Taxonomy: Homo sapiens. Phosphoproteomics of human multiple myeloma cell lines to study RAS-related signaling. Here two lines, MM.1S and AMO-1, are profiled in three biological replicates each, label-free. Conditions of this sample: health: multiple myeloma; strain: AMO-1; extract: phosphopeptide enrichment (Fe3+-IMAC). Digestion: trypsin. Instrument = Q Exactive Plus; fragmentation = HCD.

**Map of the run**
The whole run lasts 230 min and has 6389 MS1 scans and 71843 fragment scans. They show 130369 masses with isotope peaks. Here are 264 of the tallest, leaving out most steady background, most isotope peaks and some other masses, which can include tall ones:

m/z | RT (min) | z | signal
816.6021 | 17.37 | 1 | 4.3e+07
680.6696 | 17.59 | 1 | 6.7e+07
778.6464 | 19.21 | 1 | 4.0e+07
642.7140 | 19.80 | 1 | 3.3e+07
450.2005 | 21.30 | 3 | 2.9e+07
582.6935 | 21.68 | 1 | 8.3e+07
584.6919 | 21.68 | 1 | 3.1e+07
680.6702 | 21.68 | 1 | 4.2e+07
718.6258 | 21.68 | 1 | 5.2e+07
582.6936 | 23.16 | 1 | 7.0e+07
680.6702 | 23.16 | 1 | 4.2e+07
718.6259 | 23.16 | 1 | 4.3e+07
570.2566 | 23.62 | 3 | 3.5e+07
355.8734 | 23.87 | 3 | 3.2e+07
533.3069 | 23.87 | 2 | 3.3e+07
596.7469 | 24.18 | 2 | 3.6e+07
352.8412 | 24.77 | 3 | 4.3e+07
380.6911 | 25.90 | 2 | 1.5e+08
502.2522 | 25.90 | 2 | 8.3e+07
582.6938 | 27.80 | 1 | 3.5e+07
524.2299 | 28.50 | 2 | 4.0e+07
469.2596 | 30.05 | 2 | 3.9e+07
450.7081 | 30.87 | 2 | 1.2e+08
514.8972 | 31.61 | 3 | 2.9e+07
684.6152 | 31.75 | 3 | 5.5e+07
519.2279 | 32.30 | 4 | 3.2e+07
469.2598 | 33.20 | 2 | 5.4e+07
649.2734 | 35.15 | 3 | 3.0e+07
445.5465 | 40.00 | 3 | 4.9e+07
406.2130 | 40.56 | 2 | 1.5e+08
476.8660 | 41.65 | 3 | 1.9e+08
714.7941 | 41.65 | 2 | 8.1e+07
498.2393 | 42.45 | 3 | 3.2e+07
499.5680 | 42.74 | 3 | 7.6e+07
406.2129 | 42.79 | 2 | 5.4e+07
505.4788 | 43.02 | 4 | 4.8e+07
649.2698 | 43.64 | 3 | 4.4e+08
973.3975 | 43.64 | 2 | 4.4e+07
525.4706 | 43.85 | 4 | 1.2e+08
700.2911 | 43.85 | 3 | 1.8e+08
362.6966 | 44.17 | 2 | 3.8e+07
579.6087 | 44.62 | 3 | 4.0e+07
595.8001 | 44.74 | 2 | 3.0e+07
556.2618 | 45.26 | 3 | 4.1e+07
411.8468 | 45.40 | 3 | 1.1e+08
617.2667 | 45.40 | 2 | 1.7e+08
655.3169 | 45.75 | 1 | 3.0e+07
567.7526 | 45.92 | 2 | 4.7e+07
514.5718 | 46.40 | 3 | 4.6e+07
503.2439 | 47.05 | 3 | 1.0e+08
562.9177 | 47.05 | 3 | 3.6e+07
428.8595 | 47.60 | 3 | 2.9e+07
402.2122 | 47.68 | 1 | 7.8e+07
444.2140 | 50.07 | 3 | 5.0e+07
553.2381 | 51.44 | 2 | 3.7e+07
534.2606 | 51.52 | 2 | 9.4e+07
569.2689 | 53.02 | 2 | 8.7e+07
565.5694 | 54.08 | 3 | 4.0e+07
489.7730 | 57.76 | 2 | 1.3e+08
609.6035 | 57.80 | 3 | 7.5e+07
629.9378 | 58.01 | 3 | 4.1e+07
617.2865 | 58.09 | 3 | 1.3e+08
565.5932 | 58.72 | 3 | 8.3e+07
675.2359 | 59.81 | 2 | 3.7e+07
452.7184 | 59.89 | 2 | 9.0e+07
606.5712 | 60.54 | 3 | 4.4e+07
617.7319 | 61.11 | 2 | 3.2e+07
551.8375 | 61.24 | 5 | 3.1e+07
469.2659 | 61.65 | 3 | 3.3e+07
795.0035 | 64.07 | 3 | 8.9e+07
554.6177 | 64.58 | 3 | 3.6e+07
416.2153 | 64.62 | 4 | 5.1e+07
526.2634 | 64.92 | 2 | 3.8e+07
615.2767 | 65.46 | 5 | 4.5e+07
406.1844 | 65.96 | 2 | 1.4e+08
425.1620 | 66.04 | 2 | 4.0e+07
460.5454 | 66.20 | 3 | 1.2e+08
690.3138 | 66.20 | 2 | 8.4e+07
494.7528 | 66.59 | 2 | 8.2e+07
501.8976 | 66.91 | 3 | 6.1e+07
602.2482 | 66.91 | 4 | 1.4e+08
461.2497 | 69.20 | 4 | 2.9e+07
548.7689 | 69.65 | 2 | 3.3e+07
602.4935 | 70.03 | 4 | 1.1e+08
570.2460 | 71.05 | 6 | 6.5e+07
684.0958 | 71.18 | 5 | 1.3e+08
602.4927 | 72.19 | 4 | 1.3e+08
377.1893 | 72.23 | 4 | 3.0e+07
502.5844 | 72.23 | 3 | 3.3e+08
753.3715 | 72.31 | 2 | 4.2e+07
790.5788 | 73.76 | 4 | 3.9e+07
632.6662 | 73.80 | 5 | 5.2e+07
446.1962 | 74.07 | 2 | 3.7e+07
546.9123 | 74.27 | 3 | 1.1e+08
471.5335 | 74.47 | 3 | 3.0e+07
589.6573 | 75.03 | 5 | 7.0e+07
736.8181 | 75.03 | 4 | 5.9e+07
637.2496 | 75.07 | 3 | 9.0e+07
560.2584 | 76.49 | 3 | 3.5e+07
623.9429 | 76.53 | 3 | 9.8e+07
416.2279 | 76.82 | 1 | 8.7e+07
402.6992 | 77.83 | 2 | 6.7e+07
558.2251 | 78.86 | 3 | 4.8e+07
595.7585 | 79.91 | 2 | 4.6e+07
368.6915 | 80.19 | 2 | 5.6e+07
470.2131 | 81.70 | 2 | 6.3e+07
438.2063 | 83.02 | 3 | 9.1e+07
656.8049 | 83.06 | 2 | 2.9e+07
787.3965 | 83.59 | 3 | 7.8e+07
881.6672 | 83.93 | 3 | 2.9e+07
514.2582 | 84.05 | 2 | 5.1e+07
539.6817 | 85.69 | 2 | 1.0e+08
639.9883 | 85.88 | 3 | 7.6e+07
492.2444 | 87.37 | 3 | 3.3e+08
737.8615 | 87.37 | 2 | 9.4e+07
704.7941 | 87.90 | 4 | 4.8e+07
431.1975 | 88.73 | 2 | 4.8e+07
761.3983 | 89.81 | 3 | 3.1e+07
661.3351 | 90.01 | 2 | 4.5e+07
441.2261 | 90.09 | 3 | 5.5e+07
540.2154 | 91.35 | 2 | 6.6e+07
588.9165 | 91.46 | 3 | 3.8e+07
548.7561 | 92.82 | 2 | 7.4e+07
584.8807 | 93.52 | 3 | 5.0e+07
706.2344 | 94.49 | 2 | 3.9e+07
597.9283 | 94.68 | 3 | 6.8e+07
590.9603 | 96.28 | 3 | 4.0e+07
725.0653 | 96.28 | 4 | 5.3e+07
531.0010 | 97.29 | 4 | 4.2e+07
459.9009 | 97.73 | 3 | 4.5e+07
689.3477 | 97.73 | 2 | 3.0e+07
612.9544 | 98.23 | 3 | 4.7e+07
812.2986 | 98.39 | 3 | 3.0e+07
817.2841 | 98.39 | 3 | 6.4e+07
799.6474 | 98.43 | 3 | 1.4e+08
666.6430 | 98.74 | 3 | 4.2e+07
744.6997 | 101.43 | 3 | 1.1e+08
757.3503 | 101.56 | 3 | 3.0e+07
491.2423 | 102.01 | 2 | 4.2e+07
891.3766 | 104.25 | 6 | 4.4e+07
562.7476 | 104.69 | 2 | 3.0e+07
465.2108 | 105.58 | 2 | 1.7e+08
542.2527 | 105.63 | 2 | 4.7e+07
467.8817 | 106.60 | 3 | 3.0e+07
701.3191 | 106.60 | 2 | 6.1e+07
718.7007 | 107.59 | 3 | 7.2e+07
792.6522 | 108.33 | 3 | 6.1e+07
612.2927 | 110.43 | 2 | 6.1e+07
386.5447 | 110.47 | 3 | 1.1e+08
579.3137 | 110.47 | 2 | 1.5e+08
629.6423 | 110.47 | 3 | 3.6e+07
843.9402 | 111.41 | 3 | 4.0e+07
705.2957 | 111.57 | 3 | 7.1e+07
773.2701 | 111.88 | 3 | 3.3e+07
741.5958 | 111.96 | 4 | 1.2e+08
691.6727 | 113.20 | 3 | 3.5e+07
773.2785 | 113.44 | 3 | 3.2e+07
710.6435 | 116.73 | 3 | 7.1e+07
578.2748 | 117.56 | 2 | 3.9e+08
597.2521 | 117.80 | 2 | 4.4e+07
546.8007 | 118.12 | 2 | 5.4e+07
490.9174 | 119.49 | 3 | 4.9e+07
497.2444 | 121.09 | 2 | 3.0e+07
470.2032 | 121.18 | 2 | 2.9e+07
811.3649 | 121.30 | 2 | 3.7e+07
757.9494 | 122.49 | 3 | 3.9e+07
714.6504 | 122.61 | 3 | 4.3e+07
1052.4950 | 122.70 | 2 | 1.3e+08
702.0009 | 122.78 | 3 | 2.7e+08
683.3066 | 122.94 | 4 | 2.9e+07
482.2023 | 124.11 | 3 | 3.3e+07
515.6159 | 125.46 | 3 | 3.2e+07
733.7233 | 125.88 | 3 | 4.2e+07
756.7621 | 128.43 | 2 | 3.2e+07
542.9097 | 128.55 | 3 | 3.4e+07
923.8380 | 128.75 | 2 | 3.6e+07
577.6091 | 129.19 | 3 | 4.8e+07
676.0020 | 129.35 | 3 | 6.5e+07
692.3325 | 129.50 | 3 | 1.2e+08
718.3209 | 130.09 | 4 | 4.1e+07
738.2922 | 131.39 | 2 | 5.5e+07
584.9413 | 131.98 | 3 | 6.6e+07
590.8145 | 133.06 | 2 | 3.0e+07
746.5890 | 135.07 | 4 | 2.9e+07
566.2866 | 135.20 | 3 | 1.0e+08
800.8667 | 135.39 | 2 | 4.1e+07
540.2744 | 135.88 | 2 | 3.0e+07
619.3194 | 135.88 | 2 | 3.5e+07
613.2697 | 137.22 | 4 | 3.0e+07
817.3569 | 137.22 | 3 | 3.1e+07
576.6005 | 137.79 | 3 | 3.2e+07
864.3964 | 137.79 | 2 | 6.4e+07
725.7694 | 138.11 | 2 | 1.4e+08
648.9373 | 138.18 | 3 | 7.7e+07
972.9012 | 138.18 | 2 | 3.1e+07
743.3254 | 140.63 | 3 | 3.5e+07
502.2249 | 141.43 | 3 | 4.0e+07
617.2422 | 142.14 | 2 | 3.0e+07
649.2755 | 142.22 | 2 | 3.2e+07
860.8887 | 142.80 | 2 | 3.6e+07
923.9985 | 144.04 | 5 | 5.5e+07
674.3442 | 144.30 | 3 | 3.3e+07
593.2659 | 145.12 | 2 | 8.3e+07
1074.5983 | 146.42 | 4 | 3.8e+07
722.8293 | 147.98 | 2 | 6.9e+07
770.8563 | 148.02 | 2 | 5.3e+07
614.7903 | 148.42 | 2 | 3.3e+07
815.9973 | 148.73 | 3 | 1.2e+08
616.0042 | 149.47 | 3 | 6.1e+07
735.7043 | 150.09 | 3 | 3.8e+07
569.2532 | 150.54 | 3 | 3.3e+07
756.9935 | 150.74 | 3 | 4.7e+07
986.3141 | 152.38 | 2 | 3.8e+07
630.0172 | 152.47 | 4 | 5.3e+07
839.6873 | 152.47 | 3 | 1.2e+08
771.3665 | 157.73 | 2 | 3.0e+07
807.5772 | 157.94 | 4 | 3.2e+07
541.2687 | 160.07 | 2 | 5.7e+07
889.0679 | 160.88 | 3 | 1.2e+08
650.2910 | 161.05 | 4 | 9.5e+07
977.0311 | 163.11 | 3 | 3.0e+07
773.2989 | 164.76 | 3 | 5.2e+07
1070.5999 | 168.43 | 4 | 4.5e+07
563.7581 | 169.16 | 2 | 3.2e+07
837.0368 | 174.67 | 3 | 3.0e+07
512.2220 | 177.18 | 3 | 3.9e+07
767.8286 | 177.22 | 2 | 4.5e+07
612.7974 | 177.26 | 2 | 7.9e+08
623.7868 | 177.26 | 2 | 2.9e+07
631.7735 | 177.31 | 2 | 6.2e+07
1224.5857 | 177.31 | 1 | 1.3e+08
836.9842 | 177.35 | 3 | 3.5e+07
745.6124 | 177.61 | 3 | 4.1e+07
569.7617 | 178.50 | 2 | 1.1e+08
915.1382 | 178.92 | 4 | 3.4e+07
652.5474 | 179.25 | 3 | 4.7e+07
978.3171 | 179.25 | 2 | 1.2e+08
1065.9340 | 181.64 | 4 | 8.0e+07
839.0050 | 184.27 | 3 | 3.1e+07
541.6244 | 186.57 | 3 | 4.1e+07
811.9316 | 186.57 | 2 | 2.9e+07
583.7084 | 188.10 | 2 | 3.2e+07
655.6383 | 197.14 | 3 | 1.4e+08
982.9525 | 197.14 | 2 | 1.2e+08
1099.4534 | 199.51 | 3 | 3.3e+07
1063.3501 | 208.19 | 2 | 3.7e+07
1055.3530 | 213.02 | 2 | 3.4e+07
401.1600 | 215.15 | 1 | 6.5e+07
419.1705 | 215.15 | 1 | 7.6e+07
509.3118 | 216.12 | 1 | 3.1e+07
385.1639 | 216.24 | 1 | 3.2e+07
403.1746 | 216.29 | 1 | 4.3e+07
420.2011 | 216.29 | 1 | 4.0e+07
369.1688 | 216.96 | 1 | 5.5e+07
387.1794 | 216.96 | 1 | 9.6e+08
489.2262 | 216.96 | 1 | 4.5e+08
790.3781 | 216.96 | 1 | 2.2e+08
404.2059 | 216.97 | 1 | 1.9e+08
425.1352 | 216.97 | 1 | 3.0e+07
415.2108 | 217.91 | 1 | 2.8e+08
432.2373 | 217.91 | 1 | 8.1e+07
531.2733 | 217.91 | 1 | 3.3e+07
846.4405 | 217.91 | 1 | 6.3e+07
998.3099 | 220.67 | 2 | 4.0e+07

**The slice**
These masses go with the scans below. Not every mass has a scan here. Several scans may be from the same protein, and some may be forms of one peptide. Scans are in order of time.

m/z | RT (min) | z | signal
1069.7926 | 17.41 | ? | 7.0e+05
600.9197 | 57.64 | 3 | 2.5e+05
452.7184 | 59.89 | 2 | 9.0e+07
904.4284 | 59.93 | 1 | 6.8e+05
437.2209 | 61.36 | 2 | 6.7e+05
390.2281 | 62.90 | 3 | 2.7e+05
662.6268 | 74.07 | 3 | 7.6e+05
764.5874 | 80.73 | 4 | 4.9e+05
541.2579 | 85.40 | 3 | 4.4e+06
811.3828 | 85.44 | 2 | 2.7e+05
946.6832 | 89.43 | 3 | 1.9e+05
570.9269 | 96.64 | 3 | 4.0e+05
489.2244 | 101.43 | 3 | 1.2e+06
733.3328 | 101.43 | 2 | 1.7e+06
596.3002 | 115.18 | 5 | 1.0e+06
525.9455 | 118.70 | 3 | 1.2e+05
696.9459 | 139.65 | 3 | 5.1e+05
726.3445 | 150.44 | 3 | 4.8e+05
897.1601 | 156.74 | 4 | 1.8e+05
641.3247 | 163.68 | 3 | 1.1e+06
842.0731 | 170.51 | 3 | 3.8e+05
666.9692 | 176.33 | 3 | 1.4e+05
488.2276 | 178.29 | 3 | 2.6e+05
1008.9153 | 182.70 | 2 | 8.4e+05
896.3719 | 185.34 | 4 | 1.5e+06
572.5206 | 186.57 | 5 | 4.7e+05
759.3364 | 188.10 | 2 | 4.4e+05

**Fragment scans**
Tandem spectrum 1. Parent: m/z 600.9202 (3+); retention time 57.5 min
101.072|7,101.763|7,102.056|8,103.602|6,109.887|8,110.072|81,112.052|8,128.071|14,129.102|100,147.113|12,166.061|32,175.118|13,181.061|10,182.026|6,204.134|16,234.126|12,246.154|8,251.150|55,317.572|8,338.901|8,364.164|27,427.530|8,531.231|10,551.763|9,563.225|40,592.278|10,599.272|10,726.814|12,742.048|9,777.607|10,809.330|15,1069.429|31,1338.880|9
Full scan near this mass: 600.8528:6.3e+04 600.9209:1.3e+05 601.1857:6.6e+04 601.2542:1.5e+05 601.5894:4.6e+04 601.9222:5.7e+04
Matched peaks:
m/z 102.056: imm. E
m/z 110.072: imm. H
m/z 129.102: y(1)-H2O
m/z 147.113: y(1)
m/z 204.134: y(2)
m/z 251.150: b(2)
m/z 364.164: y(3)
m/z 563.225: y(14)+++
m/z 592.278: y(5)
m/z 599.272: y(10)++
m/z 726.814: y(13)-H3PO4++
m/z 809.330: y(7)
m/z 1069.429: y(9)
Putative peptide: IHS[Phospho]GEKPYGC[Carbamidomethyl]VEC[Carbamidomethyl]GK
Match confidence: 99%
Protein: Zinc finger protein 24 (ZNF24, P17028)

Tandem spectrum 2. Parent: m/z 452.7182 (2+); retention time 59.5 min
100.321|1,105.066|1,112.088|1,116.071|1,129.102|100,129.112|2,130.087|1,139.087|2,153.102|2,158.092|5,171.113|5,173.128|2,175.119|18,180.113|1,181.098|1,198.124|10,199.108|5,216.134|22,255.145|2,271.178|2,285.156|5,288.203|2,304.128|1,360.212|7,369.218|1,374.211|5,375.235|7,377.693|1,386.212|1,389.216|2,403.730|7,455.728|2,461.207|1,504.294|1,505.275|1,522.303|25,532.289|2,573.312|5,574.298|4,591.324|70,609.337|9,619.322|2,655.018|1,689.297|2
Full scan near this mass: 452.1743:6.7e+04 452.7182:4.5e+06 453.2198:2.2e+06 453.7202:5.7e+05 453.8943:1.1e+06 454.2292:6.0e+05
Matched peaks:
m/z 112.088: imm. R-NH3
m/z 129.112: imm. R
m/z 158.092: y(1)-NH3
m/z 175.119: y(1)
m/z 198.124: b(2)-H2O
m/z 199.108: b(2)-NH3
m/z 216.134: b(2)
m/z 271.178: y(2)-NH3
m/z 285.156: b(3)-H3PO4
m/z 288.203: y(2)
m/z 360.212: y(6)-H3PO4++
m/z 375.235: y(3)
m/z 403.730: prec-H3PO4++
m/z 504.294: y(4)-H2O
m/z 505.275: y(4)-NH3
m/z 522.303: y(4)
m/z 591.324: y(5)-H3PO4
m/z 689.297: y(5)
Putative peptide: SKS[Phospho]FSLR
Match confidence: 99%
Protein: LIM domain-containing protein 2 (LIMD2, Q9BT23)

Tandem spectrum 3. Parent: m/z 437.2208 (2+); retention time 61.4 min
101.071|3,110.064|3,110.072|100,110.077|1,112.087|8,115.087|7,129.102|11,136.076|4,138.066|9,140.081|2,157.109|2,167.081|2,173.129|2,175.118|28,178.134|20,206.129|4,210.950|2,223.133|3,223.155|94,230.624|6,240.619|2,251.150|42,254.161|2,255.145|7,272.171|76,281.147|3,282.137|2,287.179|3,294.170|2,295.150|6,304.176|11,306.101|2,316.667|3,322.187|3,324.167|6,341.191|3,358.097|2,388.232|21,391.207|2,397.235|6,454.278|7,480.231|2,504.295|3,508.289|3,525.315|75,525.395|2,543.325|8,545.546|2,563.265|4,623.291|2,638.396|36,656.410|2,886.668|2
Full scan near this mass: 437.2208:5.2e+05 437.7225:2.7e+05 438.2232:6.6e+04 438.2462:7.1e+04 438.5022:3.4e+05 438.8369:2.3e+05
Matched peaks:
m/z 110.072: imm. H
m/z 112.087: imm. R-NH3
m/z 157.109: y(1)-H2O
m/z 175.118: y(1)
m/z 223.155: a(2)
m/z 251.150: b(2)
m/z 254.161: y(2)-H2O
m/z 255.145: y(2)-NH3
m/z 272.171: y(2)
m/z 304.176: b(3)-H2O
m/z 322.187: b(3)
m/z 341.191: y(3)-H3PO4
m/z 388.232: prec-H3PO4++
m/z 454.278: y(4)-H3PO4
m/z 504.295: b(5)-H3PO4
m/z 525.315: y(5)-H3PO4
m/z 623.291: y(5)
m/z 638.396: y(6)-H3PO4
Putative peptide: HIALS[Phospho]PR
Match confidence: 95%
Protein: DNA-directed RNA polymerase I subunit RPA43 (POLR1F, Q3B726) (or a close relative)

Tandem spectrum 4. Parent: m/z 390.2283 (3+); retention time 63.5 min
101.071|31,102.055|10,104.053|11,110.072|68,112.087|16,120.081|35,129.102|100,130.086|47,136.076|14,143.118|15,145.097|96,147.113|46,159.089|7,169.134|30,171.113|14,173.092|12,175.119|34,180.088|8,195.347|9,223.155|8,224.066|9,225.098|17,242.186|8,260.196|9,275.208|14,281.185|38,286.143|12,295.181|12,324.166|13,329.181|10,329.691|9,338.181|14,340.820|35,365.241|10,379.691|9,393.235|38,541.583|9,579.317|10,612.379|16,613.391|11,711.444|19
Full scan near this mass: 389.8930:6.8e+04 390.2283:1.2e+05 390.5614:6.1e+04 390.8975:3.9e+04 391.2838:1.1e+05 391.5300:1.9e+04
Matched peaks:
m/z 110.072: imm. H
m/z 129.102: y(1)-H2O
m/z 130.086: y(1)-NH3
m/z 145.097: a(2)
m/z 147.113: y(1)
m/z 173.092: b(2)
m/z 275.208: y(2)
m/z 324.166: internal VSH
m/z 338.181: internal SHL
m/z 612.379: y(5)
m/z 711.444: y(6)
Putative peptide: TADGIVSHLKK
Match confidence: 90%
Protein: Protein disulfide-isomerase A3 (PDIA3, P30101)

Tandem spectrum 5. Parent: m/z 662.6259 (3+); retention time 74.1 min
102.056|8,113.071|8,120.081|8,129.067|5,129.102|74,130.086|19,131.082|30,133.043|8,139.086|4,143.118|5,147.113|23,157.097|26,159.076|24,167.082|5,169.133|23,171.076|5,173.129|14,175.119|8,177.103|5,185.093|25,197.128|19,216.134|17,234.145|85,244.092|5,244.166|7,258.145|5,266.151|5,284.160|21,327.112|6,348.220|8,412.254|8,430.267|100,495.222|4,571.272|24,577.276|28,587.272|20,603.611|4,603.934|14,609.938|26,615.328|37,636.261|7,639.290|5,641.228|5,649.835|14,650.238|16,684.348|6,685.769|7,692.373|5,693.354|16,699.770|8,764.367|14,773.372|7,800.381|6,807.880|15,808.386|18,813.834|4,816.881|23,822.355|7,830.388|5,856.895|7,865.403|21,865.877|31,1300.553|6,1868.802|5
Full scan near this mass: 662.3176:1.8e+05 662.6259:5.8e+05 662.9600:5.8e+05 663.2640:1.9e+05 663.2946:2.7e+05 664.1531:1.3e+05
Matched peaks:
m/z 129.102: y(1)-H2O
m/z 130.086: y(1)-NH3
m/z 131.082: a(2)
m/z 133.043: imm. C(cam)
m/z 147.113: y(1)
m/z 157.097: internal GV
m/z 159.076: b(2)
m/z 167.082: internal SP-H2O
m/z 169.133: internal VP-CO
m/z 185.093: internal SP
m/z 197.128: internal VP
m/z 216.134: y(2)-H2O
m/z 234.145: y(2)
m/z 266.151: internal PVS-H2O
m/z 284.160: internal PVS
m/z 412.254: y(4)-H2O
m/z 430.267: y(4)
m/z 609.938: y(17)+++
m/z 615.328: y(12)++
m/z 649.835: y(13)-H3PO4++
m/z 693.354: y(14)-H3PO4++
m/z 773.372: y(15)-H3PO4++
m/z 816.881: y(16)-H3PO4++
m/z 822.355: y(15)++
m/z 865.403: y(17)-H3PO4++
m/z 865.877: y(16)++
Putative peptide: ASPSC[Carbamidomethyl]SS[Phospho]PTRDSSGVPVSK
Match confidence: 95%
Protein: NOP protein chaperone 1 (NOPCHAP1, Q8N5I9)

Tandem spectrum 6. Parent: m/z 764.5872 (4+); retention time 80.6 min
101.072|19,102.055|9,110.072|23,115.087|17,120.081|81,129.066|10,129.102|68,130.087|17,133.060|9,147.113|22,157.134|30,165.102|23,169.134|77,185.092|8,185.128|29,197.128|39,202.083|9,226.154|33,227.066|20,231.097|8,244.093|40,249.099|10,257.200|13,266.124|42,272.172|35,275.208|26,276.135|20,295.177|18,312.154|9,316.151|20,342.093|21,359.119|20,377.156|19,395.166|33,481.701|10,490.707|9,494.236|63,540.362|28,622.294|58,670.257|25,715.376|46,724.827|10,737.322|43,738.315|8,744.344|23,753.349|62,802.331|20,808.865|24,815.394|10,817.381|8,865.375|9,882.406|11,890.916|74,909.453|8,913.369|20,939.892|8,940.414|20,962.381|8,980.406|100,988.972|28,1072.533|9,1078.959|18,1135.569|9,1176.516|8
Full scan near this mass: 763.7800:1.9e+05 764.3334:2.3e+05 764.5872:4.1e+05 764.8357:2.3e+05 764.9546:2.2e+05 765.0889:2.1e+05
Matched peaks:
m/z 101.072: imm. Q
m/z 102.055: imm. E
m/z 110.072: imm. H
m/z 120.081: imm. F
m/z 129.102: y(1)-H2O
m/z 130.087: y(1)-NH3
m/z 147.113: y(1)
m/z 169.134: internal PV-CO
m/z 197.128: internal PV
m/z 244.093: internal QD
m/z 249.099: b(2)-NH3
m/z 266.124: b(2)
m/z 275.208: y(2)
m/z 276.135: internal FQ
m/z 312.154: internal DPV
m/z 359.119: internal DQD
m/z 377.156: b(3)-H2O
m/z 395.166: b(3)
m/z 481.701: b(8)-H2O++
m/z 490.707: b(8)++
m/z 494.236: b(4)
m/z 540.362: y(4)
m/z 622.294: b(5)
m/z 737.322: b(6)
m/z 753.349: y(14)-H3PO4++
m/z 802.331: y(14)++
m/z 817.381: y(15)-H3PO4++
m/z 865.375: b(7)
m/z 890.916: y(16)-H3PO4++
m/z 939.892: y(16)++
m/z 980.406: b(8)
m/z 988.972: y(18)-H3PO4++
m/z 1176.516: b(10)
Putative peptide: HQEVQDQDPVFQGSDSSGYQS[Phospho]DHKKK at M+1
Match confidence: 35%
Close rivals: HQEVQDQDPVFQGS[Phospho]DSSGYQSDHKKK at M+1 (confidence 25%); HQEVQDQDPVFQGSDS[Phospho]SGYQSDHKKK at M+1 (confidence 20%); HQEVQDQDPVFQGSDSS[Phospho]GYQSDHKKK at M+1 (confidence 15%)
The peaks do not settle the modification site.
Protein: DNA-directed RNA polymerase I subunit RPA43 (POLR1F, Q3B726)

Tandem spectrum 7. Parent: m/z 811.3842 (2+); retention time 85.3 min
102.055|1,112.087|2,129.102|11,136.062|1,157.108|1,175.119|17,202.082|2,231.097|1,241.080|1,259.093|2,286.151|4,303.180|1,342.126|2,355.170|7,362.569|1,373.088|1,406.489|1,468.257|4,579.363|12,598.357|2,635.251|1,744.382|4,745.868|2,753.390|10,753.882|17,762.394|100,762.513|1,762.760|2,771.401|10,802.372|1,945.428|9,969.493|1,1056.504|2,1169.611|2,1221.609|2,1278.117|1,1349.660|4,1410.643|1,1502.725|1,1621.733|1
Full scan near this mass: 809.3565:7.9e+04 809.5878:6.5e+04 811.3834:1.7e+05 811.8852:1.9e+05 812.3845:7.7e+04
Matched peaks:
m/z 102.055: imm. E
m/z 112.087: imm. R-NH3
m/z 157.108: y(1)-H2O
m/z 175.119: y(1)
m/z 286.151: b(2)
m/z 355.170: b(3)-H3PO4
m/z 468.257: b(4)-H3PO4
m/z 579.363: y(4)
m/z 635.251: b(5)-H2O
m/z 762.394: prec-H3PO4++
m/z 802.372: prec-H2O++
m/z 945.428: b(9)-H3PO4
m/z 969.493: y(8)
m/z 1169.611: y(10)
m/z 1349.660: b(12)-H3PO4
Putative peptide: RES[Phospho]LSTSSDLYKR
Match confidence: 99%
Protein: Pumilio homolog 2 (PUM2, Q8TB72)

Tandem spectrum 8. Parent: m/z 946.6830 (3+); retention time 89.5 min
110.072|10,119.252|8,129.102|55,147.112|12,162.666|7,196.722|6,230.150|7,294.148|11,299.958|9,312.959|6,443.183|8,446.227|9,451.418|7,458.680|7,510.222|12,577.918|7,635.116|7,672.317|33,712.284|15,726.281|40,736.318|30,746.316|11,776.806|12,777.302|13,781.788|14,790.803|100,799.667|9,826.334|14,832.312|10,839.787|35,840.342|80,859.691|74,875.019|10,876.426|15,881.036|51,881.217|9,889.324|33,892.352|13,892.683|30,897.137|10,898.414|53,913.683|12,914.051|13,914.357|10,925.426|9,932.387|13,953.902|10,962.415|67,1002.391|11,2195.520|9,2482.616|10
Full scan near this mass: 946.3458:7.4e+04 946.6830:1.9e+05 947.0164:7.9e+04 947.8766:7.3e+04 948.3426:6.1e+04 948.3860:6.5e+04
Matched peaks:
m/z 110.072: imm. H
m/z 129.102: y(1)-H2O
m/z 147.112: y(1)
m/z 230.150: y(2)-CH4SO
m/z 294.148: y(2)
m/z 446.227: y(4)-CH4SO
m/z 510.222: y(4)
m/z 672.317: y(6)-CH4SO
m/z 736.318: y(6)
m/z 746.316: b(6)
m/z 839.787: b(14)-H3PO4++
m/z 889.324: b(15)-H3PO4++
m/z 898.414: y(8)-CH4SO
m/z 913.683: prec-H3PO4+++
m/z 932.387: b(8)
m/z 962.415: y(8)
Putative peptide: RC[Carbamidomethyl]QTAEADS[Phospho]ES[Phospho]DHEVPEPESEM[Oxidation]K at M+1
Match confidence: 90%
Protein: Condensin complex subunit 3 (NCAPG, Q9BPX3)

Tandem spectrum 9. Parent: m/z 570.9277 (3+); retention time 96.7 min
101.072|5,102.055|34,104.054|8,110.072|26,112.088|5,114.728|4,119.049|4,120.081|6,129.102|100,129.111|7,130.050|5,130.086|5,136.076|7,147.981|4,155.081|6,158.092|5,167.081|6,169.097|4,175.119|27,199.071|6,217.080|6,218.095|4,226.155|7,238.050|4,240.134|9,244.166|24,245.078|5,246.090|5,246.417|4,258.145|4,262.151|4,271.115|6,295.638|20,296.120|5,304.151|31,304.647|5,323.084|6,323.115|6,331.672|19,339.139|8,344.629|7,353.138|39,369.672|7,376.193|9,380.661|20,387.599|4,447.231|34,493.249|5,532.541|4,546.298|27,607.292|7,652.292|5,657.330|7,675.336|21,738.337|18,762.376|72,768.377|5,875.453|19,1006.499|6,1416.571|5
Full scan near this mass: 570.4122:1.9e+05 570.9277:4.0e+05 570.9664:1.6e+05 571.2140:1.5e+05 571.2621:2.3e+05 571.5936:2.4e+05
Matched peaks:
m/z 102.055: imm. E
m/z 104.054: imm. M
m/z 110.072: imm. H
m/z 112.088: imm. R-NH3
m/z 158.092: y(1)-NH3
m/z 175.119: y(1)
m/z 199.071: internal SE-H2O
m/z 217.080: internal SE
m/z 218.095: internal NM-CO
m/z 246.090: internal NM
m/z 262.151: y(2)
m/z 296.120: b(5)++
m/z 304.151: b(6)-H3PO4++
m/z 344.629: b(6)-NH3++
m/z 353.138: b(6)++
m/z 369.672: b(7)-H3PO4++
m/z 376.193: y(3)
m/z 447.231: y(4)
m/z 493.249: b(5)-H3PO4
m/z 546.298: y(5)
m/z 607.292: b(6)-H3PO4
m/z 657.330: y(6)-H2O
m/z 675.336: y(6)
m/z 738.337: b(7)-H3PO4
m/z 762.376: y(7)
m/z 875.453: y(8)
m/z 1006.499: y(9)
Putative peptide: KTGS[Phospho]HNMLSEVANSR
Match confidence: 60%
Close rivals: KT[Phospho]GSHNMLSEVANSR (confidence 40%)
The peaks do not settle the modification site.
Protein: Protein phosphatase 1 regulatory subunit 12B (PPP1R12B, O60237)

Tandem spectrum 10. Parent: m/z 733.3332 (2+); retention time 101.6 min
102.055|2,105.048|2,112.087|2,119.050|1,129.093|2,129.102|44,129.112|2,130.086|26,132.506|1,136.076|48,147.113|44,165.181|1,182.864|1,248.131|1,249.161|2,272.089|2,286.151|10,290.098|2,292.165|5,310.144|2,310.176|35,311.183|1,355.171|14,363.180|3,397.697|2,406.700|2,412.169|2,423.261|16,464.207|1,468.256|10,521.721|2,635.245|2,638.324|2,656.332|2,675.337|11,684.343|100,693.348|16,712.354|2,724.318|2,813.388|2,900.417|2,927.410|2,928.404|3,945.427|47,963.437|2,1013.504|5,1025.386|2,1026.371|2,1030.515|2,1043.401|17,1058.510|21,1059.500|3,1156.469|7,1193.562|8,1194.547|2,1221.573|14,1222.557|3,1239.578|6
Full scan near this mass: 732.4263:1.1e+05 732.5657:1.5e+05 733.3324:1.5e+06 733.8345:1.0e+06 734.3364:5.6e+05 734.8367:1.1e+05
Relative to scan 7, this peptide measures about 156.10 Da lighter. The peaks in common include scan 7's b(2). Shifted by that mass: that scan's y(4) to 423.261 (y(3) here), y(8) to 813.388 (y(7) here), y(10) to 1013.504 (y(9) here).
Matched peaks:
m/z 102.055: imm. E
m/z 112.087: imm. R-NH3
m/z 129.102: y(1)-H2O
m/z 129.112: a(1)
m/z 130.086: y(1)-NH3
m/z 136.076: imm. Y
m/z 147.113: y(1)
m/z 272.089: internal SSD-H2O
m/z 286.151: b(2)
m/z 290.098: internal SSD
m/z 292.165: y(2)-H2O
m/z 310.176: y(2)
m/z 355.171: b(3)-H3PO4
m/z 412.169: b(7)-H2O++
m/z 423.261: y(3)
m/z 468.256: b(4)-H3PO4
m/z 635.245: b(5)-H2O
m/z 656.332: b(6)-H3PO4
m/z 684.343: prec-H3PO4++
m/z 712.354: y(6)
m/z 724.318: prec-H2O++
m/z 813.388: y(7)
m/z 900.417: y(8)
m/z 945.427: b(9)-H3PO4
m/z 1013.504: y(9)
m/z 1025.386: b(9)-H2O
m/z 1026.371: b(9)-NH3
m/z 1043.401: b(9)
m/z 1058.510: b(10)-H3PO4
m/z 1156.469: b(10)
m/z 1221.573: b(11)-H3PO4
Putative peptide: RES[Phospho]LSTSSDLYK
Match confidence: 99%
Protein: Pumilio homolog 2 (PUM2, Q8TB72)

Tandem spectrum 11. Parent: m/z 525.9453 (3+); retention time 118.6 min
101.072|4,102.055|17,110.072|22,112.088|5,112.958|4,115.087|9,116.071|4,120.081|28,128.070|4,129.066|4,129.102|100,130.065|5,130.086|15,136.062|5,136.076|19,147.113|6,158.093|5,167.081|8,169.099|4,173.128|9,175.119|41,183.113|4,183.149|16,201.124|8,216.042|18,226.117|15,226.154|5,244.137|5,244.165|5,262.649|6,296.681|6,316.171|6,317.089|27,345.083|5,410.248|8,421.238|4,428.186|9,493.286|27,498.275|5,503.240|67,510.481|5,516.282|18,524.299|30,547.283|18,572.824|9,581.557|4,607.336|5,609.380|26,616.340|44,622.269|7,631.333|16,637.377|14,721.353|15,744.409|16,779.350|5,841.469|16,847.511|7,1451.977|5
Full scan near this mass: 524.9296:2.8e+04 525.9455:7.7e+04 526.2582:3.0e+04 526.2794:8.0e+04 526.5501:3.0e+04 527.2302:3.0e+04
Matched peaks:
m/z 112.088: imm. R-NH3
m/z 158.093: y(1)-NH3
m/z 175.119: y(1)
m/z 262.649: b(5)-H3PO4++
m/z 316.171: y(5)++
m/z 410.248: b(4)-H3PO4
m/z 421.238: y(7)++
m/z 493.286: prec-H3PO4+++
m/z 503.240: y(4)
m/z 622.269: b(5)
m/z 631.333: y(5)
m/z 637.377: b(6)-H3PO4
m/z 841.469: y(7)
m/z 847.511: b(8)-H3PO4
Putative peptide: RIGT[Phospho]NLPLKPC[Carbamidomethyl]AR
Match confidence: 99%
Protein: Mitochondrial fission regulator 1-like (MTFR1L, Q9H019)

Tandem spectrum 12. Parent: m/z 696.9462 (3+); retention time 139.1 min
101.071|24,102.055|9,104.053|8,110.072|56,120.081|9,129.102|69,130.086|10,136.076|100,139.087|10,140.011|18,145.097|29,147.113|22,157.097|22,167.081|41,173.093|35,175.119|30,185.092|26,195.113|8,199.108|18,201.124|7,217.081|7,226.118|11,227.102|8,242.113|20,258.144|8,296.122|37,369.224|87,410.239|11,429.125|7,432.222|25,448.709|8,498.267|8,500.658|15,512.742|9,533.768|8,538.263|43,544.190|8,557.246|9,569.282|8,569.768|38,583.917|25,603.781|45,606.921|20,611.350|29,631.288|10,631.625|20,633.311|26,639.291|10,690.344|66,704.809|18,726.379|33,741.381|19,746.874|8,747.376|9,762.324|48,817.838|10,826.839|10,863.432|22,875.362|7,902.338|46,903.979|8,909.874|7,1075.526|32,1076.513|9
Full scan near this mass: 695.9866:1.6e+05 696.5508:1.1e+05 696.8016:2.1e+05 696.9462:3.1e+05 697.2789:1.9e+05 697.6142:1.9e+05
Matched peaks:
m/z 102.055: imm. E
m/z 104.053: imm. M
m/z 110.072: imm. H
m/z 145.097: a(2)
m/z 173.093: b(2)
m/z 175.119: y(1)
m/z 195.113: internal PP
m/z 199.108: internal PE-CO
m/z 227.102: internal PE
m/z 242.113: b(3)-H3PO4
m/z 369.224: y(3)
m/z 432.222: y(7)++
m/z 498.267: y(4)
m/z 538.263: y(9)++
m/z 544.190: internal PEDSD
m/z 583.917: y(15)+++
m/z 603.781: y(10)++
m/z 611.350: y(5)
m/z 704.809: y(12)++
m/z 726.379: y(6)
m/z 762.324: y(13)++
m/z 817.838: y(14)-H2O++
m/z 826.839: y(14)++
m/z 863.432: y(7)
m/z 875.362: y(15)++
m/z 909.874: y(16)-H3PO4++
m/z 1075.526: y(9)
Putative peptide: TAS[Phospho]PEDSDMPDHDLEPPR
Match confidence: 98%
Protein: E3 ubiquitin-protein ligase UBR5 (UBR5, O95071)

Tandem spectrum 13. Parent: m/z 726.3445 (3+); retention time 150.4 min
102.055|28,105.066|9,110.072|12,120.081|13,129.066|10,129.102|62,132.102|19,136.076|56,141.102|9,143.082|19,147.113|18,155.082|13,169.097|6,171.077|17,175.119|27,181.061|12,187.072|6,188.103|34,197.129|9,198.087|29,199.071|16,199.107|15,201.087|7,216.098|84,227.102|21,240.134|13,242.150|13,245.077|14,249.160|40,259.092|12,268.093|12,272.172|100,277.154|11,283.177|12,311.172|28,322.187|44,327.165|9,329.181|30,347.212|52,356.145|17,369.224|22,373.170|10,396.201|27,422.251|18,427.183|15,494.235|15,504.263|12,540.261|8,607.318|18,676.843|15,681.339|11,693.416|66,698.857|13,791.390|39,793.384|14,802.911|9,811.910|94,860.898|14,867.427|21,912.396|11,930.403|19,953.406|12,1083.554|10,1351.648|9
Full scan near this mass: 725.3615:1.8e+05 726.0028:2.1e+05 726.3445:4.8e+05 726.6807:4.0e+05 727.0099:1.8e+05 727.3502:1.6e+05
Matched peaks:
m/z 102.055: imm. E
m/z 175.119: y(1)
m/z 188.103: a(2)
m/z 198.087: b(2)-H2O
m/z 199.071: b(2)-NH3
m/z 199.107: internal PE-CO
m/z 201.087: internal EA
m/z 216.098: b(2)
m/z 227.102: internal PE
m/z 242.150: internal LQ
m/z 259.092: internal EE
m/z 272.172: y(2)
m/z 311.172: b(3)-H2O
m/z 329.181: b(3)
m/z 347.212: y(6)-H3PO4++
m/z 356.145: internal PEE
m/z 396.201: y(6)++
m/z 427.183: internal PEEA
m/z 693.416: y(6)-H3PO4
m/z 698.857: y(13)-H3PO4++
m/z 791.390: y(6)
m/z 811.910: y(15)-H3PO4++
m/z 860.898: y(15)++
m/z 1083.554: y(10)-H3PO4
Putative peptide: NTLQPEEALSTSDPRVS[Phospho]PR
Match confidence: 90%
Protein: Caspase recruitment domain-containing protein 11 (CARD11, Q9BXL7)

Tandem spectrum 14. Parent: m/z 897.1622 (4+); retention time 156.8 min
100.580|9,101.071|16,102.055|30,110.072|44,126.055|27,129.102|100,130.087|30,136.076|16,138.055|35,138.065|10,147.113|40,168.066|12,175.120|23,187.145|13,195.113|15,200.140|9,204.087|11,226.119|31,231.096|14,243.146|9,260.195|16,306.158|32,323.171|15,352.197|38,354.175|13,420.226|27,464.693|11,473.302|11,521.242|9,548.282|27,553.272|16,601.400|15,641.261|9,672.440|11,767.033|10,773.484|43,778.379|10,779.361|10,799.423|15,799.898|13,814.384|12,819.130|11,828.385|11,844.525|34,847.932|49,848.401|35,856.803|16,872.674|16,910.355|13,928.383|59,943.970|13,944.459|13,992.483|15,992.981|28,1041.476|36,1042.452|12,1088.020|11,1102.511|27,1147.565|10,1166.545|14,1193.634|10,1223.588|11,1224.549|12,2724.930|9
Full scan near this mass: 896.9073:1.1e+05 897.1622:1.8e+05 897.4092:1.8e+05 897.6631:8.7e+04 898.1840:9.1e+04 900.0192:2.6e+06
Matched peaks:
m/z 101.071: imm. Q
m/z 102.055: imm. E
m/z 110.072: imm. H
m/z 129.102: y(1)-H2O
m/z 130.087: y(1)-NH3
m/z 147.113: y(1)
m/z 187.145: a(2)
m/z 260.195: y(2)
m/z 352.197: b(3)
m/z 464.693: b(8)++
m/z 473.302: y(4)
m/z 521.242: b(9)++
m/z 601.400: y(5)
m/z 641.261: b(5)
m/z 672.440: y(6)
m/z 773.484: y(7)
m/z 844.525: y(8)
m/z 910.355: b(8)-H2O
m/z 928.383: b(8)
m/z 992.483: y(17)++
m/z 992.981: y(17)++ isotope
m/z 1041.476: b(9)
m/z 1166.545: y(21)-H3PO4++
m/z 1223.588: y(22)-H3PO4++
m/z 1224.549: b(11)-H2O
Putative peptide: TLHC[Carbamidomethyl]EGTEINSDDEQES[Phospho]KEVEETATAKNVLK at M+1
Match confidence: 60%
Close rivals: TLHC[Carbamidomethyl]EGTEINSDDEQESKEVEET[Phospho]ATAKNVLK at M+1 (confidence 25%); TLHC[Carbamidomethyl]EGTEINS[Phospho]DDEQESKEVEETATAKNVLK at M+1 (confidence 5%)
The peaks do not settle the modification site.
Protein: Condensin complex subunit 3 (NCAPG, Q9BPX3)

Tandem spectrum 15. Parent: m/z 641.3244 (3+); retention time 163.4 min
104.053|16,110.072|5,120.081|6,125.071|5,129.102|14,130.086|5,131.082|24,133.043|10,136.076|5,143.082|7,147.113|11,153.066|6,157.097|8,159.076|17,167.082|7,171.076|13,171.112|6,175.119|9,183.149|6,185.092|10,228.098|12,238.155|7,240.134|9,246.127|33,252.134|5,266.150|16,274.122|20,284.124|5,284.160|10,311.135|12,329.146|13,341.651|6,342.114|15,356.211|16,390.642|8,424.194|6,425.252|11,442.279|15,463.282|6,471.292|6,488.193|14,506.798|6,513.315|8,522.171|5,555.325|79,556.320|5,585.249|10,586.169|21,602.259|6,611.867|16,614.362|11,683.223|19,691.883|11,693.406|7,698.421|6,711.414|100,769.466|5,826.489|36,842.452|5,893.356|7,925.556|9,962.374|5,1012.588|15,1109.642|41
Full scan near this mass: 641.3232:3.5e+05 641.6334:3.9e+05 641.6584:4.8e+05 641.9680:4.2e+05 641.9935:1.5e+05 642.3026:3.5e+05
Matched peaks:
m/z 129.102: y(1)-H2O
m/z 130.086: y(1)-NH3
m/z 131.082: a(2)
m/z 133.043: imm. C(cam)
m/z 147.113: y(1)
m/z 159.076: b(2)
m/z 228.098: b(3)-H3PO4
m/z 266.150: internal PSV-H2O
m/z 284.160: internal PSV
m/z 329.146: b(4)-H3PO4
m/z 463.282: y(9)++
m/z 471.292: y(4)
m/z 506.798: y(10)++
m/z 555.325: y(11)++
m/z 602.259: b(6)-H3PO4
m/z 611.867: y(12)++
m/z 691.883: y(13)++
m/z 769.466: y(7)
m/z 826.489: y(8)
m/z 925.556: y(9)
m/z 1012.588: y(10)
m/z 1109.642: y(11)
Putative peptide: SAS[Phospho]TLC[Carbamidomethyl]LPSVGAARPQVK
Match confidence: 75%
Close rivals: SAST[Phospho]LC[Carbamidomethyl]LPSVGAARPQVK (confidence 15%); S[Phospho]ASTLC[Carbamidomethyl]LPSVGAARPQVK (confidence 5%)
The peaks do not settle the modification site.
Protein: Rhophilin-2 (RHPN2, Q8IUC4) (or a close relative)

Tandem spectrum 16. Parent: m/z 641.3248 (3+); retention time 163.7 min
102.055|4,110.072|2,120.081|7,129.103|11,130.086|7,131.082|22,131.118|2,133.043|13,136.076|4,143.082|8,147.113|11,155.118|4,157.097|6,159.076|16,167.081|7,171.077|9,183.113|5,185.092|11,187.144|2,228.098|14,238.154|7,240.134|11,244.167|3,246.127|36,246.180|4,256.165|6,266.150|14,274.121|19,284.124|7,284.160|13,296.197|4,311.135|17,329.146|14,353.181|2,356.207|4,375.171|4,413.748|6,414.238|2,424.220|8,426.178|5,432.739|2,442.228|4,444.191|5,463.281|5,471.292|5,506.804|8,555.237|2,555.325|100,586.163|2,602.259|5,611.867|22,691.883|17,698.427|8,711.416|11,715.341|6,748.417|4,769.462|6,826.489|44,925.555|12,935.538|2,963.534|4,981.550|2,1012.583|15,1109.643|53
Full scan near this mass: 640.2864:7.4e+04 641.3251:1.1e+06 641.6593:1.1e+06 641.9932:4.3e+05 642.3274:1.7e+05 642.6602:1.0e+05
Matched peaks:
m/z 129.103: y(1)-H2O
m/z 130.086: y(1)-NH3
m/z 131.082: a(2)
m/z 133.043: imm. C(cam)
m/z 143.082: internal AA
m/z 147.113: y(1)
m/z 157.097: internal VG
m/z 159.076: b(2)
m/z 167.081: internal PS-H2O
m/z 185.092: internal PS
m/z 228.098: b(3)-H3PO4
m/z 246.127: internal LC[Carbamidomethyl]-CO
m/z 246.180: y(2)
m/z 266.150: internal PSV-H2O
m/z 274.121: internal LC[Carbamidomethyl]
m/z 284.160: internal PSV
m/z 329.146: b(4)-H3PO4
m/z 375.171: internal TLC[Carbamidomethyl]
m/z 413.748: y(8)++
m/z 442.228: b(5)-H3PO4
m/z 463.281: y(9)++
m/z 471.292: y(4)
m/z 555.325: y(11)++
m/z 602.259: b(6)-H3PO4
m/z 611.867: y(12)++
m/z 691.883: y(13)++
m/z 698.427: y(6)
m/z 715.341: b(7)-H3PO4
m/z 748.417: y(14)++
m/z 769.462: y(7)
m/z 826.489: y(8)
m/z 925.555: y(9)
m/z 1012.583: y(10)
m/z 1109.643: y(11)
Putative peptide: SAS[Phospho]TLC[Carbamidomethyl]LPSVGAARPQVK
Match confidence: 80%
Close rivals: SAST[Phospho]LC[Carbamidomethyl]LPSVGAARPQVK (confidence 15%)
The peaks do not settle the modification site.
Protein: Rhophilin-2 (RHPN2, Q8IUC4) (or a close relative)

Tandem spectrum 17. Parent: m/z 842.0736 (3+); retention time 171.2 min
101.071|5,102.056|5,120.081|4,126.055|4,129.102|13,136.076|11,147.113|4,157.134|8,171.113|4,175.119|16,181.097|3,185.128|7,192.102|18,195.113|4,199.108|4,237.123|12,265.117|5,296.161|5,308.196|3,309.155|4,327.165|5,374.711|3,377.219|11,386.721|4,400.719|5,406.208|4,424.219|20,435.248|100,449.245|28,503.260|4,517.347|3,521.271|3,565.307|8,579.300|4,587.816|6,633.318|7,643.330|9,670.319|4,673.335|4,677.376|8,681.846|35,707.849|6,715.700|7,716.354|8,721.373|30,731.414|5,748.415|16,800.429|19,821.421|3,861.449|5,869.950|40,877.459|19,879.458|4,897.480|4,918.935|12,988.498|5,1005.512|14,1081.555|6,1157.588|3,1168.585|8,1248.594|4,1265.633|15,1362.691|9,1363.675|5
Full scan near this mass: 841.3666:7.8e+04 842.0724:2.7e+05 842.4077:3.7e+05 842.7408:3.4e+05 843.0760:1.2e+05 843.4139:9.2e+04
Matched peaks:
m/z 101.071: imm. Q
m/z 102.056: imm. E
m/z 136.076: imm. Y
m/z 171.113: internal TP-CO
m/z 175.119: y(1)
m/z 181.097: internal TP-H2O
m/z 195.113: internal PP
m/z 199.108: internal TP
m/z 237.123: a(2)
m/z 265.117: b(2)
m/z 296.161: internal TPP
m/z 308.196: internal PPI
m/z 309.155: internal PTQ-H2O
m/z 327.165: internal PTQ
m/z 374.711: y(6)++
m/z 424.219: internal PPTQ
m/z 503.260: y(8)++
m/z 517.347: y(4)
m/z 521.271: internal PPTQP
m/z 633.318: y(10)++
m/z 670.319: b(6)-H2O
m/z 673.335: y(11)-NH3++
m/z 677.376: y(5)
m/z 681.846: y(11)++
m/z 716.354: y(12)-H3PO4++
m/z 748.415: y(6)
m/z 821.421: y(14)-H3PO4++
m/z 869.950: y(15)-H3PO4++
m/z 877.459: y(7)
m/z 918.935: y(15)++
m/z 988.498: y(8)-NH3
m/z 1005.512: y(8)
m/z 1081.555: y(19)-H3PO4++
m/z 1168.585: y(9)
m/z 1248.594: y(10)-NH3
m/z 1265.633: y(10)
m/z 1362.691: y(11)
Putative peptide: YTPPTQPPIS[Phospho]PPYQEAC[Carbamidomethyl]TLKR
Match confidence: 99%
Protein: tRNA (cytidine(32)/guanosine(34)-2'-O)-methyltransferase (FTSJ1, Q9UET6)

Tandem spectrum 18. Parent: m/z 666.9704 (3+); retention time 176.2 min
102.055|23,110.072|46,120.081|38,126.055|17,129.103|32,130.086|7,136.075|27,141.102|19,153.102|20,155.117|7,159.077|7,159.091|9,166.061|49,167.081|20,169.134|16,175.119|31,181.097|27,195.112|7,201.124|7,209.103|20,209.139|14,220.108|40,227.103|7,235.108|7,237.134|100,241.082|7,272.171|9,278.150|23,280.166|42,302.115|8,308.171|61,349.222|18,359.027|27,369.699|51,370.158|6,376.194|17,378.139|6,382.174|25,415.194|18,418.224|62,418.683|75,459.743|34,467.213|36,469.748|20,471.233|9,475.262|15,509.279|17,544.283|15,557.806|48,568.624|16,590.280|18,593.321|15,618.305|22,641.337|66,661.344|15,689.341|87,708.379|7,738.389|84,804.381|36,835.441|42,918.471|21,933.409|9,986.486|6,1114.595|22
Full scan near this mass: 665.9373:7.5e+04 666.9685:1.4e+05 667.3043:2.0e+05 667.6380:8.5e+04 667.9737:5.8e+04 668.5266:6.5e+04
Matched peaks:
m/z 110.072: imm. H
m/z 120.081: imm. F
m/z 136.075: imm. Y
m/z 175.119: y(1)
m/z 195.112: internal PP
m/z 209.103: internal HA
m/z 209.139: a(2)
m/z 235.108: internal AY
m/z 237.134: b(2)
m/z 308.171: b(3)
m/z 369.699: y(8)-H3PO4++
m/z 370.158: y(7)++
m/z 376.194: y(4)
m/z 378.139: internal PVT[Phospho]
m/z 382.174: internal AYF
m/z 418.224: y(9)-H3PO4++
m/z 418.683: y(8)++
m/z 467.213: y(9)++
m/z 471.233: b(4)
m/z 475.262: y(5)
m/z 544.283: y(6)-H3PO4
m/z 618.305: b(5)
m/z 641.337: y(7)-H3PO4
m/z 661.344: a(6)
m/z 689.341: b(6)
m/z 738.389: y(8)-H3PO4
m/z 835.441: y(9)-H3PO4
m/z 933.409: y(9)
Putative peptide: VHAYFAPVT[Phospho]PPPS[Phospho]VGGSR
Match confidence: 99%
Protein: F-box/LRR-repeat protein 20 (FBXL20, Q96IG2)

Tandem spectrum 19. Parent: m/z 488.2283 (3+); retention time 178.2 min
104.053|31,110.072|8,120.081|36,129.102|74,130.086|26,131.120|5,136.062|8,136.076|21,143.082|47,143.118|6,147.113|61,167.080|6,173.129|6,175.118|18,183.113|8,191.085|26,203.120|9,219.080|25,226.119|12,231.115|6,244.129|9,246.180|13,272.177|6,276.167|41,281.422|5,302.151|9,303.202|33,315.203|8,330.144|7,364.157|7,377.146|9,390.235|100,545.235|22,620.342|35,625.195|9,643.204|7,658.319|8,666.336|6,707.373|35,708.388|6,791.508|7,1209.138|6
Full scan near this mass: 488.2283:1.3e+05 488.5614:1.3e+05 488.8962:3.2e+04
Matched peaks:
m/z 104.053: imm. M
m/z 129.102: y(1)-H2O
m/z 130.086: y(1)-NH3
m/z 136.076: imm. Y
m/z 147.113: y(1)
m/z 191.085: internal SM-CO
m/z 203.120: internal MV-CO
m/z 219.080: internal SM
m/z 226.119: internal VSG-H2O
m/z 231.115: internal MV
m/z 244.129: internal VSG
m/z 246.180: y(2)
m/z 303.202: y(3)
m/z 390.235: y(4)
m/z 545.235: b(6)-H3PO4
m/z 620.342: y(6)
m/z 625.195: b(6)-H2O
m/z 643.204: b(6)
m/z 658.319: b(7)-H3PO4
m/z 707.373: y(7)
Putative peptide: APS[Phospho]YSGLSMVSGVK
Match confidence: 70%
Close rivals: APSYS[Phospho]GLSMVSGVK (confidence 30%)
The peaks do not settle the modification site.
Protein: Spastin (SPAST, Q9UBP0)

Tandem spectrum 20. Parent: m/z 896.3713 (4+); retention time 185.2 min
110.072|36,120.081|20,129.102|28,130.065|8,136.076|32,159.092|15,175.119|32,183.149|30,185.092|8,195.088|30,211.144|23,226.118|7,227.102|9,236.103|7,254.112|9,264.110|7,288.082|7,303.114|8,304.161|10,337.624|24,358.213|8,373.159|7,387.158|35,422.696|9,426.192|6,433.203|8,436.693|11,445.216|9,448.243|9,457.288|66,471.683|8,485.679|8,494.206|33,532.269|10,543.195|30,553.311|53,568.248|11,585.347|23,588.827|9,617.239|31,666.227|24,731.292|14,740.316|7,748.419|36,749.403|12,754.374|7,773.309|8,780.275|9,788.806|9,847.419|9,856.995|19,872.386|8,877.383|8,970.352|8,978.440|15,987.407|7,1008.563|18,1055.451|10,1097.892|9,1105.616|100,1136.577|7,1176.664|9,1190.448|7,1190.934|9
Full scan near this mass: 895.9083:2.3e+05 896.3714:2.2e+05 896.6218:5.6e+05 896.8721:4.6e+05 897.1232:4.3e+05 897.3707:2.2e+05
Matched peaks:
m/z 110.072: imm. H
m/z 120.081: imm. F
m/z 136.076: imm. Y
m/z 175.119: y(1)
m/z 183.149: internal PL-CO
m/z 195.088: b(2)
m/z 211.144: internal PL
m/z 226.118: internal QP
m/z 264.110: b(3)-H3PO4
m/z 288.082: internal DDG
m/z 303.114: b(5)++
m/z 337.624: b(6)-H3PO4++
m/z 358.213: internal PLF
m/z 387.158: b(7)-H3PO4++
m/z 436.693: b(8)-H3PO4++
m/z 448.243: y(7)++
m/z 457.288: y(4)
m/z 485.679: b(8)++
m/z 494.206: b(9)-H3PO4++
m/z 543.195: b(9)++
m/z 553.311: y(9)++
m/z 585.347: y(5)
m/z 588.827: y(10)++
m/z 617.239: b(11)-H3PO4++
m/z 666.227: b(11)++
m/z 731.292: b(13)-H3PO4++
m/z 773.309: b(7)-H3PO4
m/z 788.806: b(14)-H3PO4++
m/z 970.352: b(8)
m/z 987.407: b(9)-H3PO4
m/z 1008.563: y(8)
m/z 1097.892: b(20)-H3PO4++
m/z 1105.616: y(9)
m/z 1190.448: b(22)-H3PO4++
Putative peptide: HGS[Phospho]SRS[Phospho]VVDMDLDDTDDGDDNAPLFYQPGKR
Match confidence: 55%
Close rivals: HGSS[Phospho]RS[Phospho]VVDMDLDDTDDGDDNAPLFYQPGKR (confidence 30%); HGS[Phospho]S[Phospho]RSVVDMDLDDTDDGDDNAPLFYQPGKR (confidence 15%)
The peaks do not settle the modification site.
Protein: E3 ubiquitin-protein ligase UBR5 (UBR5, O95071)

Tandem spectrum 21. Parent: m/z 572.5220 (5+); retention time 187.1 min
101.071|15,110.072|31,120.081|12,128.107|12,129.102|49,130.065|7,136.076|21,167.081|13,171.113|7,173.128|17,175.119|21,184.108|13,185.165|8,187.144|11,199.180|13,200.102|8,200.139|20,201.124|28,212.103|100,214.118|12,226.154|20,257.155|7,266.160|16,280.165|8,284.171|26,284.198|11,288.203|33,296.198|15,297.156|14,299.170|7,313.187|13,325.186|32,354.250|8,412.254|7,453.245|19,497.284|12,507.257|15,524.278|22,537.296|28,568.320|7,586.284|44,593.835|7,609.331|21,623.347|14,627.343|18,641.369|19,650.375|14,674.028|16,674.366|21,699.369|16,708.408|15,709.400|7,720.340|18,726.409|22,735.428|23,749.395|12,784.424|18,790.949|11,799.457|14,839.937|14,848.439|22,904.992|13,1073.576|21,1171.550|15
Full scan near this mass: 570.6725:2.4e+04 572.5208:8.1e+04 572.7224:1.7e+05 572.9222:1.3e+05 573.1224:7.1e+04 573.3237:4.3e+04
Matched peaks:
m/z 101.071: imm. Q
m/z 110.072: imm. H
m/z 129.102: y(1)-H2O
m/z 171.113: internal AV
m/z 173.128: a(2)
m/z 184.108: internal PN-CO
m/z 200.102: internal AQ
m/z 201.124: b(2)
m/z 212.103: internal PN
m/z 214.118: internal GGV
m/z 226.154: internal PK
m/z 266.160: y(2)-H2O
m/z 284.171: y(2)
m/z 284.198: internal AVL
m/z 296.198: b(3)-H2O
m/z 299.170: internal QAV
m/z 313.187: internal IAQ
m/z 325.186: internal LPN
m/z 354.250: internal PKK
m/z 412.254: internal IQAV
m/z 453.245: internal PNIQ
m/z 524.278: internal PNIQA
m/z 537.296: y(9)-H3PO4++
m/z 586.284: y(9)++
m/z 593.835: y(10)-H3PO4++
m/z 609.331: b(7)-H2O
m/z 623.347: internal PNIQAV
m/z 627.343: b(7)
m/z 650.375: y(11)-H3PO4++
m/z 674.028: y(17)+++
m/z 674.366: y(17)+++ isotope
m/z 699.369: y(11)++
m/z 708.408: b(8)-H2O
m/z 720.340: y(6)-H3PO4
m/z 726.409: b(8)
m/z 735.428: y(13)-H3PO4++
m/z 784.424: y(13)++
m/z 799.457: y(14)-H3PO4++
m/z 839.937: y(14)-NH3++
m/z 848.439: y(14)++
m/z 904.992: y(15)++
m/z 1073.576: y(9)-H3PO4
m/z 1171.550: y(9)
Putative peptide: VTIAQGGVLPNIQAVLLPKKTES[Phospho]HHK
Match confidence: 55%
Close rivals: VTIAQGGVLPNIQAVLLPKKT[Phospho]ESHHK (confidence 35%)
The peaks do not settle the modification site.
Protein: Histone H2A type 1-B/E (H2AC4, P04908) (or a close relative)

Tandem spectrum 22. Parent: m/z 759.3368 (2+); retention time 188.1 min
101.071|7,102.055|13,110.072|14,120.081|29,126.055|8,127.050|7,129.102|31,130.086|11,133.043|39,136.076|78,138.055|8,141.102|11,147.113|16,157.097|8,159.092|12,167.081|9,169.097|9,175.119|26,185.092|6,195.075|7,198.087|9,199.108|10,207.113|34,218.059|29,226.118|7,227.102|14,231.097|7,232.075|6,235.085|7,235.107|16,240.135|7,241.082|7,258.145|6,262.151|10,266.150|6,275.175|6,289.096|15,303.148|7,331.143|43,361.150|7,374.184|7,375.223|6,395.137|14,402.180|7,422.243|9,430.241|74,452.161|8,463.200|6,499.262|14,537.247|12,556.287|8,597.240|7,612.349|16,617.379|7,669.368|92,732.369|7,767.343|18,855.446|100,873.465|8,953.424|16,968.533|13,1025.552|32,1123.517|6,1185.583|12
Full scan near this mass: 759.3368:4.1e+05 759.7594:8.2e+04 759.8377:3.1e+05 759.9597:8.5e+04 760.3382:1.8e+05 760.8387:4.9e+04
Matched peaks:
m/z 133.043: imm. C(cam)
m/z 136.076: imm. Y
m/z 141.102: internal PA-CO
m/z 159.092: imm. W
m/z 169.097: internal PA
m/z 175.119: y(1)
m/z 207.113: a(2)
m/z 218.059: internal C[Carbamidomethyl]G
m/z 232.075: internal AC[Carbamidomethyl]
m/z 235.107: b(2)
m/z 262.151: y(2)
m/z 289.096: internal AC[Carbamidomethyl]G
m/z 331.143: internal C[Carbamidomethyl]GL
m/z 395.137: b(3)
m/z 402.180: internal AC[Carbamidomethyl]GL
m/z 430.241: y(4)
m/z 452.161: b(4)
m/z 499.262: y(5)-H3PO4
m/z 597.240: y(5)
m/z 612.349: y(6)-H3PO4
m/z 669.368: y(7)-H3PO4
m/z 767.343: y(7)
m/z 855.446: y(8)-H3PO4
m/z 953.424: y(8)
m/z 968.533: y(9)-H3PO4
m/z 1025.552: y(10)-H3PO4
m/z 1185.583: y(11)-H3PO4
Putative peptide: YAC[Carbamidomethyl]GLWGLS[Phospho]PASR
Match confidence: 99%
Protein: Isoform 6 of Splicing factor 1 (SF1, Q15637-6)

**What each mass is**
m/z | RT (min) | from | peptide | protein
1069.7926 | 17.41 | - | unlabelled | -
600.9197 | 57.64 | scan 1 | IHS[Phospho]GEKPYGC[Carbamidomethyl]VEC[Carbamidomethyl]GK | ZNF24
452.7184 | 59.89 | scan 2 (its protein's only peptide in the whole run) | SKS[Phospho]FSLR | LIMD2 (rests on one peptide)
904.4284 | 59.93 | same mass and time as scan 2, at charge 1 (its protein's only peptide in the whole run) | SKS[Phospho]FSLR | LIMD2 (rests on one peptide)
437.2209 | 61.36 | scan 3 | HIALS[Phospho]PR | POLR1F (or a close relative)
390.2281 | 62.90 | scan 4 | TADGIVSHLKK | PDIA3
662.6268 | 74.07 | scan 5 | ASPSC[Carbamidomethyl]SS[Phospho]PTRDSSGVPVSK | NOPCHAP1
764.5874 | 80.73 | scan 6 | HQEVQDQDPVFQGSDSSGYQS[Phospho]DHKKK at M+1 (site uncertain) | POLR1F
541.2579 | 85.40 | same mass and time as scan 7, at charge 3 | RES[Phospho]LSTSSDLYKR | PUM2
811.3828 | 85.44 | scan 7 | RES[Phospho]LSTSSDLYKR | PUM2
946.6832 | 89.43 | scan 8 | RC[Carbamidomethyl]QTAEADS[Phospho]ES[Phospho]DHEVPEPESEM[Oxidation]K at M+1 | NCAPG
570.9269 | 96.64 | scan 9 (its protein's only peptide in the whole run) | KTGS[Phospho]HNMLSEVANSR (site uncertain) | PPP1R12B (rests on one peptide)
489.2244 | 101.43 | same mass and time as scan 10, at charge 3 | RES[Phospho]LSTSSDLYK | PUM2
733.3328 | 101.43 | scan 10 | RES[Phospho]LSTSSDLYK | PUM2
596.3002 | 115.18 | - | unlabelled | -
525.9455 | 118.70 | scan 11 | RIGT[Phospho]NLPLKPC[Carbamidomethyl]AR | MTFR1L
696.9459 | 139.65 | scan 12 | TAS[Phospho]PEDSDMPDHDLEPPR | UBR5
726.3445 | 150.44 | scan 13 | NTLQPEEALSTSDPRVS[Phospho]PR | CARD11
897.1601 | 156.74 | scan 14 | TLHC[Carbamidomethyl]EGTEINSDDEQES[Phospho]KEVEETATAKNVLK at M+1 (site uncertain) | NCAPG
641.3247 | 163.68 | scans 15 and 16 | SAS[Phospho]TLC[Carbamidomethyl]LPSVGAARPQVK (site uncertain) | RHPN2 (or a close relative)
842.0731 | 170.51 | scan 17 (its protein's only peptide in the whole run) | YTPPTQPPIS[Phospho]PPYQEAC[Carbamidomethyl]TLKR | FTSJ1 (rests on one peptide)
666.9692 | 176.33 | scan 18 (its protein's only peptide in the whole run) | VHAYFAPVT[Phospho]PPPS[Phospho]VGGSR | FBXL20 (rests on one peptide)
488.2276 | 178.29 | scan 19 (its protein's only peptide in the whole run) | APS[Phospho]YSGLSMVSGVK (site uncertain) | SPAST (rests on one peptide)
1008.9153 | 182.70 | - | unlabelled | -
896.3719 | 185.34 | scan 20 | HGS[Phospho]SRS[Phospho]VVDMDLDDTDDGDDNAPLFYQPGKR (site uncertain) | UBR5
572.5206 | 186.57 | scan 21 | VTIAQGGVLPNIQAVLLPKKTES[Phospho]HHK (site uncertain) | H2AC4 (or a close relative)
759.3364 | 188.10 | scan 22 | YAC[Carbamidomethyl]GLWGLS[Phospho]PASR | SF1

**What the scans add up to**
- Scans 3 and 6: 2 peptides of DNA-directed RNA polymerase I subunit RPA43 (POLR1F, Q3B726). These scans cover residues 56-62 and 284-309 of its 338 residues. 1 of the peptides could also come from a close relative.
- Scans 7 and 10: 2 peptides of Pumilio homolog 2 (PUM2, Q8TB72). These scans cover residues 585-597 of its 1066 residues.
- Scans 8 and 14: 2 peptides of Condensin complex subunit 3 (NCAPG, Q9BPX3). These scans cover residues 664-694 and 965-987 of its 1015 residues.
- Scans 12 and 20: 2 peptides of E3 ubiquitin-protein ligase UBR5 (UBR5, O95071). These scans cover residues 1306-1323 and 2481-2511 of its 2799 residues.